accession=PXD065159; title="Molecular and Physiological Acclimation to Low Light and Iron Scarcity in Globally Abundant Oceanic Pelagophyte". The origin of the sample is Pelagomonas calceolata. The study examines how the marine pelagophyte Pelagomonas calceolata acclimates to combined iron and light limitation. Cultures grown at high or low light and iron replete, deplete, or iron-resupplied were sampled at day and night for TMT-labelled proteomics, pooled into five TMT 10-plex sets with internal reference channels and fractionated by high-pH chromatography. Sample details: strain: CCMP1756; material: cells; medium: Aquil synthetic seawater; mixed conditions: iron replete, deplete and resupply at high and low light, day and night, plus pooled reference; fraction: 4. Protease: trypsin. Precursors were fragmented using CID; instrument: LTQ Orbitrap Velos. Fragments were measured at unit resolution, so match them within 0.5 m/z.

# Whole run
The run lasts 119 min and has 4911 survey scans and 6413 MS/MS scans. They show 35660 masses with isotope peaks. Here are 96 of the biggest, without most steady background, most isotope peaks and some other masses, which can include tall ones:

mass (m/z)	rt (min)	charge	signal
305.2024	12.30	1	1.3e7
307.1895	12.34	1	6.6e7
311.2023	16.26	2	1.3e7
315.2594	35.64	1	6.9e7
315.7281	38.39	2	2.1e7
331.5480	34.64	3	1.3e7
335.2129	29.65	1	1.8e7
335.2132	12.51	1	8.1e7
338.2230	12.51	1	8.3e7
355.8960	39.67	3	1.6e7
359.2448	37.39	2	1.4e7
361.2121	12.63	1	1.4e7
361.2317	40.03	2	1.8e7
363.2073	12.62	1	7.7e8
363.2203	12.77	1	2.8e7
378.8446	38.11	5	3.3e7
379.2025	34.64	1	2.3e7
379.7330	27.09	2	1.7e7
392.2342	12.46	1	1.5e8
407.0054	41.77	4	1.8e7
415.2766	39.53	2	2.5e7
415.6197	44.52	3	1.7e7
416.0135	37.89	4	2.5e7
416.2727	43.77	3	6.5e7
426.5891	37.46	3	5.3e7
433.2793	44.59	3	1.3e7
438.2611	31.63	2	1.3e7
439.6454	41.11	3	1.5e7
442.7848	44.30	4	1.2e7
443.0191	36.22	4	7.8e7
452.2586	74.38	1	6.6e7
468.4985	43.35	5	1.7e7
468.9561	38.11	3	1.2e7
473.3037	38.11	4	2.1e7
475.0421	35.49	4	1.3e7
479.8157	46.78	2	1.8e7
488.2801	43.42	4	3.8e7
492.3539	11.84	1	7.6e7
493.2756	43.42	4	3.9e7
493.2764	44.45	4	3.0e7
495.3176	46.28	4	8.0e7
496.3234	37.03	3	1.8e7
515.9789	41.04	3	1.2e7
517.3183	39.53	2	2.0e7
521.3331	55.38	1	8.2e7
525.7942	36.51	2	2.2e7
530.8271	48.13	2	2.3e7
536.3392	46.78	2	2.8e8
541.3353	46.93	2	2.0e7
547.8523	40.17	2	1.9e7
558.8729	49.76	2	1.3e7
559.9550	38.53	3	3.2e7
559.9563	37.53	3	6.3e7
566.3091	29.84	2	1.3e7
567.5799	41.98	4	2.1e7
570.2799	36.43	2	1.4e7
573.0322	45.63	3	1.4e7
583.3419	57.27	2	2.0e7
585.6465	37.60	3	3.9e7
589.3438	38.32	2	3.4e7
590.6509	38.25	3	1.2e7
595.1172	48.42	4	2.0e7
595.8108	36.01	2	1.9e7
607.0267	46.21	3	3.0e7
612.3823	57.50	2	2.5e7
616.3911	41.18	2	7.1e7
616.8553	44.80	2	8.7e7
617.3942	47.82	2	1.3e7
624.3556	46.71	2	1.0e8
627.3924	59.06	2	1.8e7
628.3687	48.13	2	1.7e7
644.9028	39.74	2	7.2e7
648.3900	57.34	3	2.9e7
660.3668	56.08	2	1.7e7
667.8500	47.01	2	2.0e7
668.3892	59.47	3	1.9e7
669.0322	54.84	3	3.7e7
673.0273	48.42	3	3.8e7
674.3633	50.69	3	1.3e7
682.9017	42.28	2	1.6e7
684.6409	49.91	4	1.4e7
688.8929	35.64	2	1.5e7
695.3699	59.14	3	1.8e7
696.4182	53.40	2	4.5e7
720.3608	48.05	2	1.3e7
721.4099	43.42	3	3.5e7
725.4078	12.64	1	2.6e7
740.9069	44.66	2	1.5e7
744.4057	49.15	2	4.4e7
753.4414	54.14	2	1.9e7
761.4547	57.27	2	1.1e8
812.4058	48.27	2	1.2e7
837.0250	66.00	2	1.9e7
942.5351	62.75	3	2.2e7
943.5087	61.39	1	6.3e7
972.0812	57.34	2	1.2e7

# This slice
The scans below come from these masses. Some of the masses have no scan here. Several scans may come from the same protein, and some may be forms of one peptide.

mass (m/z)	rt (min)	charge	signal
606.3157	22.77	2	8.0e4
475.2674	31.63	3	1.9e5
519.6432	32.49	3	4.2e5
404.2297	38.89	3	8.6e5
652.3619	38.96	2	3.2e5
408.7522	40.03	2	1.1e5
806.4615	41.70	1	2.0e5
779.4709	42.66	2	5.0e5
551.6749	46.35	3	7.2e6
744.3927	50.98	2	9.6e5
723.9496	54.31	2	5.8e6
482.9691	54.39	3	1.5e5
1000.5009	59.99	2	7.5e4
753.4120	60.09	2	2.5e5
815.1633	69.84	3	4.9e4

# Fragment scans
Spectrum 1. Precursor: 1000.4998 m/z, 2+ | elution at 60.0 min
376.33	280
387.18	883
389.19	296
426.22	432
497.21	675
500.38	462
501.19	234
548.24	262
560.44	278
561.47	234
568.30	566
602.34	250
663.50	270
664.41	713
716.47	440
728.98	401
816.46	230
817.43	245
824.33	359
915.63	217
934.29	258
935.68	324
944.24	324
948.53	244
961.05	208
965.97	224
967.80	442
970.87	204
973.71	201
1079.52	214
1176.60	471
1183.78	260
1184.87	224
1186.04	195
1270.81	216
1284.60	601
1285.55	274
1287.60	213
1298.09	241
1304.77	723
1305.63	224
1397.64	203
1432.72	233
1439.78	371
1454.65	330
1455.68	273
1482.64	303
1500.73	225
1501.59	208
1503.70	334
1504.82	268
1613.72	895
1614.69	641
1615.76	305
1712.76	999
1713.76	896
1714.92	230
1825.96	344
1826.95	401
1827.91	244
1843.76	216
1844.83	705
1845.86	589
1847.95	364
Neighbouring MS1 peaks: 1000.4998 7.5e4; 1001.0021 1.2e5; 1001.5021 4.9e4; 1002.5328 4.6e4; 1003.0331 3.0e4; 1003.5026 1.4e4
Explained peaks: 387.18 = y3; 426.22 = b4; 497.21 = b5; 500.38 = y4; 568.30 = b6; 716.47 = y6; 817.43 = y7; 824.33 = b8; 944.24 = y17 2+; 1176.60 = y10; 1284.60 = b12; 1285.55 = b12 13C; 1287.60 = y11-NH3; 1304.77 = y11; 1305.63 = y11 13C; 1432.72 = y12; 1482.64 = b14-H2O; 1500.73 = b14; 1501.59 = b14 13C; 1503.70 = y13; 1504.82 = y13 13C; 1613.72 = b15; 1614.69 = b15 13C; 1712.76 = b16; 1713.76 = b16 13C; 1825.96 = b17; 1826.95 = b17 13C
Suggested sequence: [+42.0106]-AAQLAAQQDDETSEIVLR
Conf.: 99%
Could also be: none close

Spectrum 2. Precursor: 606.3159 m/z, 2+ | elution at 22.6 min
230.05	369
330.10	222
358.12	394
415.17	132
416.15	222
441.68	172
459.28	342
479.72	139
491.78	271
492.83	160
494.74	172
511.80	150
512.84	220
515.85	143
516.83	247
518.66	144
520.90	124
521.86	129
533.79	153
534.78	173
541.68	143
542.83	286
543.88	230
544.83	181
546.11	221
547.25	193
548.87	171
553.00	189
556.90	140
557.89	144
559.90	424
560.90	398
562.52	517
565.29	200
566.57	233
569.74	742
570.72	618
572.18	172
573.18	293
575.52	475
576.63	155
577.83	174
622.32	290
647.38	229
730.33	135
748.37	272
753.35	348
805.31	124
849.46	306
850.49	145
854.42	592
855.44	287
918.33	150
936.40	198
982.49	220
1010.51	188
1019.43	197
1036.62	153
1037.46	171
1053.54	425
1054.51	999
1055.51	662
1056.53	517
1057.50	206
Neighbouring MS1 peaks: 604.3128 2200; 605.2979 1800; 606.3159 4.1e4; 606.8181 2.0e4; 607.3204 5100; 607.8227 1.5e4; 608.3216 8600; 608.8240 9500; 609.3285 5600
Explained peaks: 358.12 = b1; 459.28 = b2; 565.29 = y5; 622.32 = y6; 647.38 = b4; 730.33 = b5-H2O; 748.37 = b5; 753.35 = y7; 849.46 = b6; 850.49 = b6 13C; 854.42 = y8; 855.44 = y8 13C; 936.40 = b7; 1019.43 = b8-H2O; 1037.46 = b8
Suggested sequence: [+229.1629]-QTMGTTSTR
Conf.: 99%
Could also be: none close

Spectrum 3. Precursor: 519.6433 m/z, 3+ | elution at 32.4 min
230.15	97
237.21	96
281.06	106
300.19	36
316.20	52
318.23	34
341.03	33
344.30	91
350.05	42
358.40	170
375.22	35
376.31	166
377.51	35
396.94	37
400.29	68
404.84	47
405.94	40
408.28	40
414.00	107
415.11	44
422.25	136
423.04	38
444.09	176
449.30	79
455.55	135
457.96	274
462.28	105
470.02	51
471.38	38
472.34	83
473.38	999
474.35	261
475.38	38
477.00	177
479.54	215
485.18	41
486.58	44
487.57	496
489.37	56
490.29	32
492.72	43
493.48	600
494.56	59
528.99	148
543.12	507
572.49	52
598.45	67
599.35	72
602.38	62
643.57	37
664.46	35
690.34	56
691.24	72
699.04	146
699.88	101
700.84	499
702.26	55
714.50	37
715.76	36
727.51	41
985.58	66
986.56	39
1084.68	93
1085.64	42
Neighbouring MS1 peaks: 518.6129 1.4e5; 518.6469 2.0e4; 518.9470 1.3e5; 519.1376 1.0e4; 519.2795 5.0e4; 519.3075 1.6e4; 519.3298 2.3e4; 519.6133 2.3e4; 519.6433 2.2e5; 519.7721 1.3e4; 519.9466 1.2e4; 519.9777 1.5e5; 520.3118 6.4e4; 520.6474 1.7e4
Explained peaks: 237.21 = y2 2+; 376.31 = y1; 422.25 = b5 2+ or y6 2+; 457.96 = b6 2+; 473.38 = y2; 474.35 = y2 13C; 486.58 = y7 2+; 493.48 = b7 2+; 543.12 = b8 2+; 572.49 = y3; 643.57 = y4; 714.50 = y5; 985.58 = b7; 986.56 = b7 13C; 1084.68 = b8; 1085.64 = b8 13C
Suggested sequence: [+229.1629]-AREEQAAVPK[+229.1629]
Conf.: 99%
Could also be: none close

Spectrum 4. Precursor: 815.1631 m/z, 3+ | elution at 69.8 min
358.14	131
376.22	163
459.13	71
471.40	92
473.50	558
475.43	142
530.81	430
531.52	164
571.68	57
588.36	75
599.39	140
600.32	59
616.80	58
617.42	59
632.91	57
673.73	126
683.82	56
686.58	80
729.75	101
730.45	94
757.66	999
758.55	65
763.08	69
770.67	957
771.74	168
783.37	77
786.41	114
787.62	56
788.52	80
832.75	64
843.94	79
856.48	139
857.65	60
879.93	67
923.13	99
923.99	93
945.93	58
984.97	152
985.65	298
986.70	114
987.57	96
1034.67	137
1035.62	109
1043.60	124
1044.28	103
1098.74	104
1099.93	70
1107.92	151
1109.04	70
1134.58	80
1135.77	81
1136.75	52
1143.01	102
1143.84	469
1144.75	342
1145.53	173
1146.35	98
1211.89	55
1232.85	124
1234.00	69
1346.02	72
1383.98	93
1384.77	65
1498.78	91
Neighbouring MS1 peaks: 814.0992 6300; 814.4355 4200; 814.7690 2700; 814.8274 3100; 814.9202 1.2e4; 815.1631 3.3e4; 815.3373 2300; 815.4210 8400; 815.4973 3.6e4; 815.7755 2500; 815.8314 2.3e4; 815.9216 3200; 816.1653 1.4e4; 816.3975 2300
Explained peaks: 358.14 = b1; 376.22 = y1; 471.40 = b2; 473.50 = y4 2+; 475.43 = y2; 588.36 = y6 2+; 599.39 = b3; 600.32 = b3 13C; 673.73 = y8 2+; 686.58 = b4; 730.45 = y9 2+; 757.66 = b5; 758.55 = b5 13C; 832.75 = y3; 856.48 = b6; 857.65 = b6 13C; 879.93 = y12 2+; 923.13 = y13 2+; 945.93 = y4; 984.97 = b14 2+; 985.65 = b7; 986.70 = b7 13C; 1034.67 = b15 2+ or y15-H2O 2+; 1098.74 = b8; 1099.93 = b8 13C; 1211.89 = b9; 1232.85 = y7; 1234.00 = y7 13C; 1346.02 = y8; 1383.98 = b11; 1498.78 = b12
Suggested sequence: [+229.1629]-QLQSAVELLGDDLK[+229.1629]VK[+229.1629]
Conf.: 99%
Could also be: none close

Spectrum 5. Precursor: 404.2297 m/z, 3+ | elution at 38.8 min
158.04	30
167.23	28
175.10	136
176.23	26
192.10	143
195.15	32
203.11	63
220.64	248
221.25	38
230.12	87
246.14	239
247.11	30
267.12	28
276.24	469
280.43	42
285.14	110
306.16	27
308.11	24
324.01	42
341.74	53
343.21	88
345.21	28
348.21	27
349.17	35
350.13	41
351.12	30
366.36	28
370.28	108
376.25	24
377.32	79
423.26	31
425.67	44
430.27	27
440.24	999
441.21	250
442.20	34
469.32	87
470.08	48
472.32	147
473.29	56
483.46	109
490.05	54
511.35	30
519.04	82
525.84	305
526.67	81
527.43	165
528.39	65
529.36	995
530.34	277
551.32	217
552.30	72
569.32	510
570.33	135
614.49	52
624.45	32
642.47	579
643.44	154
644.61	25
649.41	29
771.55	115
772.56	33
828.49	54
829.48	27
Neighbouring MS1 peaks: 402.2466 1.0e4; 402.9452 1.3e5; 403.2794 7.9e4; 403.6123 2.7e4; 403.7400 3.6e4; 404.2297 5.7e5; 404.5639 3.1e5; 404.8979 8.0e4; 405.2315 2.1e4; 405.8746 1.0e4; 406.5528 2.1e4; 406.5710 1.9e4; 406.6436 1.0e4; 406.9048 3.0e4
Explained peaks: 175.10 = y1; 192.10 = y3 2+; 220.64 = y4 2+; 246.14 = y2; 276.24 = y5-H2O 2+; 285.14 = y5 2+; 341.74 = y6 2+; 343.21 = b1; 370.28 = y7 2+; 423.26 = y4-NH3; 440.24 = y4; 441.21 = y4 13C; 472.32 = b2; 473.29 = b2 13C; 483.46 = b7 2+; 511.35 = b3-H2O; 519.04 = b8 2+; 529.36 = b3; 530.34 = b3 13C; 551.32 = y5-H2O; 569.32 = y5; 570.33 = y5 13C; 624.45 = b4-H2O; 642.47 = b4; 643.44 = b4 13C; 771.55 = b5; 772.56 = b5 13C; 828.49 = b6; 829.48 = b6 13C
Suggested sequence: [+229.1629]-IEGLEGHAR
Conf.: 99%
Could also be: none close

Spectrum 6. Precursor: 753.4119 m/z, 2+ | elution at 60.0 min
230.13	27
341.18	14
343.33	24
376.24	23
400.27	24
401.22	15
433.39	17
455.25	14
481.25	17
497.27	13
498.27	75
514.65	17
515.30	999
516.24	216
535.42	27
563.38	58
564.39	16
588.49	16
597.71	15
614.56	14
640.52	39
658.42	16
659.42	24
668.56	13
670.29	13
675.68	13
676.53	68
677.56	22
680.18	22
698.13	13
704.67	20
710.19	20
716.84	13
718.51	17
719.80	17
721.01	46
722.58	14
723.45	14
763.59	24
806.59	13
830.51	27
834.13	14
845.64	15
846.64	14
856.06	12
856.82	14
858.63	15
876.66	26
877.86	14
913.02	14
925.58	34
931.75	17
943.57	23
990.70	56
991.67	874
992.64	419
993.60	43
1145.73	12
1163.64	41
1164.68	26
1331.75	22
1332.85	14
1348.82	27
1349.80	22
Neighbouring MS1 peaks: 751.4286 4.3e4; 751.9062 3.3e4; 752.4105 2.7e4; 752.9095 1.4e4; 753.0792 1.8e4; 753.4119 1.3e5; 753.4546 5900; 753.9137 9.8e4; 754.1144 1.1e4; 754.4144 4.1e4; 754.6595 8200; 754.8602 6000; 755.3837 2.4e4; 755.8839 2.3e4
Explained peaks: 343.33 = b1; 498.27 = y4-NH3; 515.30 = y4; 516.24 = y4 13C; 535.42 = a3; 563.38 = b3; 564.39 = b3 13C; 659.42 = b4-NH3; 676.53 = b4; 677.56 = b4 13C; 763.59 = b5; 830.51 = y7; 876.66 = b6; 877.86 = b6 13C; 925.58 = y8-H2O; 943.57 = y8; 991.67 = b7; 992.64 = b7 13C; 1163.64 = y10; 1164.68 = y10 13C; 1331.75 = b10; 1332.85 = b10 13C
Suggested sequence: [+229.1629]-LGYLSLDPNER
Conf.: 99%
Could also be: none close

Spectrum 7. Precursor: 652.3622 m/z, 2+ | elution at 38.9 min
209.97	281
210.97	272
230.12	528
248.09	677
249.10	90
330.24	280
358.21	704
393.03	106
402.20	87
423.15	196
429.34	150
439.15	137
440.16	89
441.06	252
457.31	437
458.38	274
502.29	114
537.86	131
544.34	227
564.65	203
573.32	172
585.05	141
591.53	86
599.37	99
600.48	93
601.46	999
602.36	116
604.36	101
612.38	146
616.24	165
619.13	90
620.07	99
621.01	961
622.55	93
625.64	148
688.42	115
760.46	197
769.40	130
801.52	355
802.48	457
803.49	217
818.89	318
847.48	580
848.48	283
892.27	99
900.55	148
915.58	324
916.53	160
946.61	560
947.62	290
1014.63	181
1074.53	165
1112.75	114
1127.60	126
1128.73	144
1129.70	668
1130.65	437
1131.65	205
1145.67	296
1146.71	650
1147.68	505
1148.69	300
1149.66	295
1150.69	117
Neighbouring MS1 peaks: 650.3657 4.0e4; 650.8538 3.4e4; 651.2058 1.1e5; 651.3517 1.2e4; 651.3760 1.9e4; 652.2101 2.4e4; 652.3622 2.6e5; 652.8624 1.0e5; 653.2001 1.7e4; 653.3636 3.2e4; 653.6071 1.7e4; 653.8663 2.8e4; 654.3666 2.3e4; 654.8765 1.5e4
Explained peaks: 330.24 = a1; 358.21 = b1; 429.34 = a2; 457.31 = b2; 502.29 = y4; 544.34 = b3; 573.32 = a4; 599.37 = y5-NH3; 601.46 = b4; 602.36 = b4 13C; 688.42 = b5; 760.46 = y7; 802.48 = b6; 803.49 = b6 13C; 847.48 = y8; 848.48 = y8 13C; 915.58 = b7; 916.53 = b7 13C; 946.61 = y9; 947.62 = y9 13C; 1014.63 = b8; 1129.70 = b9; 1130.65 = b9 13C
Suggested sequence: [+229.1629]-QVSGSNLVDR
Conf.: 99%
Could also be: none close

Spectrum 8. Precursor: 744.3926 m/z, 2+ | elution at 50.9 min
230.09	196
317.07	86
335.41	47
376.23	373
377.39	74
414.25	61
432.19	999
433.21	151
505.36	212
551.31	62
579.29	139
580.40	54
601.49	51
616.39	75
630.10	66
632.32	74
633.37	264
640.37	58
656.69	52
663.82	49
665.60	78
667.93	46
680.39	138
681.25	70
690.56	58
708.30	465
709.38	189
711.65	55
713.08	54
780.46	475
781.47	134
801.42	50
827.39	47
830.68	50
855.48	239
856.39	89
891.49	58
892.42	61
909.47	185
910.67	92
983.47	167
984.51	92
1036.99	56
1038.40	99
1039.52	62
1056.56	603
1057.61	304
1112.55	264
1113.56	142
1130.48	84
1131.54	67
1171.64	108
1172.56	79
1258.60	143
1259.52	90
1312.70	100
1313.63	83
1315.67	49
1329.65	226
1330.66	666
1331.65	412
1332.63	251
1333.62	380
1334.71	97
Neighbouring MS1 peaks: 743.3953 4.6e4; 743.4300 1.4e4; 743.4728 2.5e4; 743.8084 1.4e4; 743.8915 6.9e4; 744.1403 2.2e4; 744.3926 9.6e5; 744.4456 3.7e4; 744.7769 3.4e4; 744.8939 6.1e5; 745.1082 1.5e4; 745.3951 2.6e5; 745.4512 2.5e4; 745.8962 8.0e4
Explained peaks: 317.07 = b1; 376.23 = y1; 377.39 = y1 13C; 414.25 = b2-H2O; 432.19 = b2; 433.21 = b2 13C; 505.36 = y2; 551.31 = a3; 579.29 = b3; 580.40 = b3 13C; 616.39 = y3-NH3; 633.37 = y3; 708.30 = b4; 709.38 = b4 13C; 780.46 = y4; 781.47 = y4 13C; 827.39 = a5; 855.48 = b5; 856.39 = b5 13C; 891.49 = y5-H2O; 892.42 = y5-NH3; 909.47 = y5; 910.67 = y5 13C; 983.47 = b6; 984.51 = b6 13C; 1056.56 = y6; 1057.61 = y6 13C; 1112.55 = b7; 1113.56 = b7 13C; 1171.64 = y7; 1172.56 = y7 13C
Suggested sequence: [+229.1629]-SDFEFQEK[+229.1629]
Conf.: 99%
Could also be: none close

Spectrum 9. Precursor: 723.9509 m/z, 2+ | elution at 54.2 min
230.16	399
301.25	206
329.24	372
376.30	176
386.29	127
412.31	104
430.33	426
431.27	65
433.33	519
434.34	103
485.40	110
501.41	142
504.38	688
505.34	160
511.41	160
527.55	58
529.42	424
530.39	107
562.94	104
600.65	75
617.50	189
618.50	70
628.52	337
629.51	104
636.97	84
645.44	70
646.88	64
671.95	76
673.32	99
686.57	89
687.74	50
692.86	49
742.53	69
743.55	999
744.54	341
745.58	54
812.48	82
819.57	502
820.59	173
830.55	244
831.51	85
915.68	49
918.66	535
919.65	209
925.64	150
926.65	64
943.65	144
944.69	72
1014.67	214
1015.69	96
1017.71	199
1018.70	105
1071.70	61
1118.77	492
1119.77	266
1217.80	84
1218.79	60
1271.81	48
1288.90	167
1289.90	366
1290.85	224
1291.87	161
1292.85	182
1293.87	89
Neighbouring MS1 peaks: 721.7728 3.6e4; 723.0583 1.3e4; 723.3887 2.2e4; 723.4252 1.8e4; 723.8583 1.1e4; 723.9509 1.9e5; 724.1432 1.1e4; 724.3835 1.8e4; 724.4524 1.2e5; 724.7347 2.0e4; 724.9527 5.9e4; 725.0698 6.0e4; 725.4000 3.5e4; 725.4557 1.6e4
Explained peaks: 301.25 = a1; 329.24 = b1; 376.30 = y1; 412.31 = b2-H2O; 430.33 = b2; 431.27 = b2 13C; 433.33 = y2; 434.34 = y2 13C; 501.41 = a3; 504.38 = y3; 505.34 = y3 13C; 511.41 = b3-H2O; 529.42 = b3; 530.39 = b3 13C; 617.50 = y4; 618.50 = y4 13C; 628.52 = b4; 629.51 = b4 13C; 686.57 = y5-H2O; 687.74 = y5-H2O 13C; 743.55 = b5; 744.54 = b5 13C; 812.48 = b6-H2O; 819.57 = y6; 820.59 = y6 13C; 830.55 = b6; 831.51 = b6 13C; 915.68 = a7; 918.66 = y7; 919.65 = y7 13C; 925.64 = b7-H2O; 943.65 = b7; 944.69 = b7 13C; 1014.67 = b8; 1015.69 = b8 13C; 1017.71 = y8; 1018.70 = y8 13C; 1071.70 = b9; 1118.77 = y9; 1119.77 = y9 13C
Suggested sequence: [+229.1629]-VTVVDSIAGK[+229.1629]
Conf.: 99%
Could also be: none close

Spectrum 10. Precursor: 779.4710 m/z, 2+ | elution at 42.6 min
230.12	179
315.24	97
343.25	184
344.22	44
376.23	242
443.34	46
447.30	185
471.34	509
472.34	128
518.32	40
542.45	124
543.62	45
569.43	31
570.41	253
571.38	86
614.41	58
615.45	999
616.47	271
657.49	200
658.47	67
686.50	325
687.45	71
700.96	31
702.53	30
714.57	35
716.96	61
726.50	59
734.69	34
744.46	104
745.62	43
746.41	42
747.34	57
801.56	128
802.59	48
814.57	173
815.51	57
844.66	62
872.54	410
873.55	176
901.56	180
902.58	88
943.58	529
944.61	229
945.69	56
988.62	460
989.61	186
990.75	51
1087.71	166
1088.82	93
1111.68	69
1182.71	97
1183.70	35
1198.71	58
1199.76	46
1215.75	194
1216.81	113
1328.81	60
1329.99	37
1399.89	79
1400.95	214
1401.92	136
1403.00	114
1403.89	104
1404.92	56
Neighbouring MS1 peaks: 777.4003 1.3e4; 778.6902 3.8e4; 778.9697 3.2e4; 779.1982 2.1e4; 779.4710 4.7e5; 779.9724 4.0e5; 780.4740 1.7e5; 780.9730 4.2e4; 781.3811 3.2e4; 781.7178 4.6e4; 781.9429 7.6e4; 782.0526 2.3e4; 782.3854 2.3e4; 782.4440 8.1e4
Explained peaks: 315.24 = a1; 343.25 = b1; 376.23 = y1; 443.34 = a2; 447.30 = y2; 471.34 = b2; 472.34 = b2 13C; 518.32 = y3; 542.45 = a3; 570.41 = b3; 571.38 = b3 13C; 615.45 = y4; 616.47 = y4 13C; 657.49 = b4; 658.47 = b4 13C; 686.50 = y5; 687.45 = y5 13C; 726.50 = b5-H2O; 744.46 = b5; 745.62 = b5 13C; 801.56 = b6; 802.59 = b6 13C; 814.57 = y7; 815.51 = y7 13C; 872.54 = b7; 873.55 = b7 13C; 901.56 = y8; 902.58 = y8 13C; 943.58 = b8; 944.61 = b8 13C; 988.62 = y9; 989.61 = y9 13C; 1087.71 = y10; 1088.82 = y10 13C; 1111.68 = b10; 1182.71 = b11; 1183.70 = b11 13C; 1198.71 = y11-NH3; 1199.76 = y11-NH3 13C; 1215.75 = y11; 1216.81 = y11 13C
Suggested sequence: [+229.1629]-IQVSSGAAPAAK[+229.1629]
Conf.: 99%
Could also be: none close

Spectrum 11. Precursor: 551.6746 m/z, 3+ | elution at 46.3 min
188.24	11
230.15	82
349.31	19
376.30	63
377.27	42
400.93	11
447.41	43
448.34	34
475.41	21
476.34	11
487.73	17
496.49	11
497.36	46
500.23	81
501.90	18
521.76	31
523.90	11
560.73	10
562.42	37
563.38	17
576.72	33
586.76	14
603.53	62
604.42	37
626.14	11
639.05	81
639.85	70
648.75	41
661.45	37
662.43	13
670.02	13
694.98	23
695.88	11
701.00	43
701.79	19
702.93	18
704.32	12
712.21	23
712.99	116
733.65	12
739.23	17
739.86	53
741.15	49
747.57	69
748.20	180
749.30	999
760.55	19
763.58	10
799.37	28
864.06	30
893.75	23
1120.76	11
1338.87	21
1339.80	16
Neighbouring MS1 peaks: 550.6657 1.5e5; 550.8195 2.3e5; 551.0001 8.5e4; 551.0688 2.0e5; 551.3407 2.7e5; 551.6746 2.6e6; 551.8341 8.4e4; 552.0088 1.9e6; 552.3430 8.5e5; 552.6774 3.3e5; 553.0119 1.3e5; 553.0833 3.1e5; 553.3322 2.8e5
Explained peaks: 376.30 = y1; 447.41 = y3 2+; 448.34 = b2; 562.42 = b3; 563.38 = b3 13C; 603.53 = y6 2+; 639.05 = y7 2+; 661.45 = b4; 662.43 = b4 13C; 760.55 = b5; 893.75 = y3
Suggested sequence: [+229.1629]-FANVVC[+57.0215]K[+229.1629]K[+229.1629]
Conf.: 90%
Could also be: none close

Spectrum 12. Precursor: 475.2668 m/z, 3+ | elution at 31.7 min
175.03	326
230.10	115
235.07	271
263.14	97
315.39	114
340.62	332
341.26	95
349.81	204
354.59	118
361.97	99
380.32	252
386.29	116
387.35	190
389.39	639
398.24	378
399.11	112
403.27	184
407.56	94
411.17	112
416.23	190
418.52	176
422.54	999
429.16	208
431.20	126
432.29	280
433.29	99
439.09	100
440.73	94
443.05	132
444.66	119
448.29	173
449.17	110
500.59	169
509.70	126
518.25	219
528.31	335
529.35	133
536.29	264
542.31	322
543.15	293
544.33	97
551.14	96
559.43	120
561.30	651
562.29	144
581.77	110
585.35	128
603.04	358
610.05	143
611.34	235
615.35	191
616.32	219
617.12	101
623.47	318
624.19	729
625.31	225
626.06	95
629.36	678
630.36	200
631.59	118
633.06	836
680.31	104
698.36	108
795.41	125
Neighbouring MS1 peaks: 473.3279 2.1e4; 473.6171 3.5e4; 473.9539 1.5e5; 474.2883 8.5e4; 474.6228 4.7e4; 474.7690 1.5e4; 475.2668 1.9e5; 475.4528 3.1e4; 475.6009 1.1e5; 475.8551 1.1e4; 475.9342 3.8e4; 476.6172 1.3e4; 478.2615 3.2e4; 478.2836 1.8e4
Explained peaks: 175.03 = y1; 349.81 = y6 2+; 389.39 = y3 or y7-H2O 2+; 398.24 = y7 2+; 429.16 = b3; 432.29 = b7 2+; 518.25 = b9 2+; 528.31 = b4; 529.35 = b4 13C; 561.30 = y5; 611.34 = b5-H2O; 629.36 = b5; 630.36 = b5 13C; 698.36 = y6; 795.41 = y7
Suggested sequence: [+229.1629]-AGAVTPHTAVDR
Conf.: 99%
Could also be: none close

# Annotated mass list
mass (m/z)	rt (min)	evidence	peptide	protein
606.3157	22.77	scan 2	[+229.1629]-QTMGTTSTR	4-hydroxy-3-methylbut-2-en-1-yl diphosphate synthase (ferredoxin), chloroplastic (A0A8J2ST12)
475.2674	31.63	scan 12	[+229.1629]-AGAVTPHTAVDR	Calmodulin (A0A7S3ZZN5)
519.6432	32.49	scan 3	[+229.1629]-AREEQAAVPK[+229.1629]	4-hydroxy-3-methylbut-2-en-1-yl diphosphate synthase (ferredoxin), chloroplastic (A0A8J2ST12)
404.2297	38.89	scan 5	[+229.1629]-IEGLEGHAR	Histidinol dehydrogenase (A0A8J2S6Y6)
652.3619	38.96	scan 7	[+229.1629]-QVSGSNLVDR	Calmodulin (A0A7S3ZZN5)
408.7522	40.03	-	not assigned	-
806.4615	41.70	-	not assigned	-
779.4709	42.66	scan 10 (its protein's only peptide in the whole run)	[+229.1629]-IQVSSGAAPAAK[+229.1629]	Replication protein A C-terminal domain-containing protein (A0A8J2SFF3) (rests on one peptide)
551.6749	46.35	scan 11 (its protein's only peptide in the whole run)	[+229.1629]-FANVVC[+57.0215]K[+229.1629]K[+229.1629]	40S ribosomal protein S18 (A0A7S4E9C7) (rests on one peptide)
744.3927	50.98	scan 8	[+229.1629]-SDFEFQEK[+229.1629]	SSD domain-containing protein (A0A8J2SN96)
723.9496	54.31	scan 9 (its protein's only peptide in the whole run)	[+229.1629]-VTVVDSIAGK[+229.1629]	Large ribosomal subunit protein uL4c (A0A8J2S401) (rests on one peptide)
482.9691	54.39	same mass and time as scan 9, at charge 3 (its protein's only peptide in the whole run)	[+229.1629]-VTVVDSIAGK[+229.1629]	Large ribosomal subunit protein uL4c (A0A8J2S401) (rests on one peptide)
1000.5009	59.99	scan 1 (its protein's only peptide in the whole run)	[+42.0106]-AAQLAAQQDDETSEIVLR	CYTH domain-containing protein (A0A8J2WS22) (rests on one peptide)
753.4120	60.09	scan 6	[+229.1629]-LGYLSLDPNER	Centrosomal protein CEP104 N-terminal domain-containing protein (A0A8J2SXI5)
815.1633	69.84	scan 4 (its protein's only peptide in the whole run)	[+229.1629]-QLQSAVELLGDDLK[+229.1629]VK[+229.1629]	peptidylprolyl isomerase (A0A8J2T1G1) (rests on one peptide)

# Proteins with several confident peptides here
- Scans 2 and 3: 2 peptides of 4-hydroxy-3-methylbut-2-en-1-yl diphosphate synthase (ferredoxin), chloroplastic (PECAL_5P08850, A0A8J2ST12). These scans cover residues 110-118 and 377-386 of its 781 residues.
- Scans 7 and 12: 2 peptides of Calmodulin (PCAL00307_LOCUS14766, A0A7S3ZZN5). These scans cover residues 38-49 and 132-141 of its 235 residues.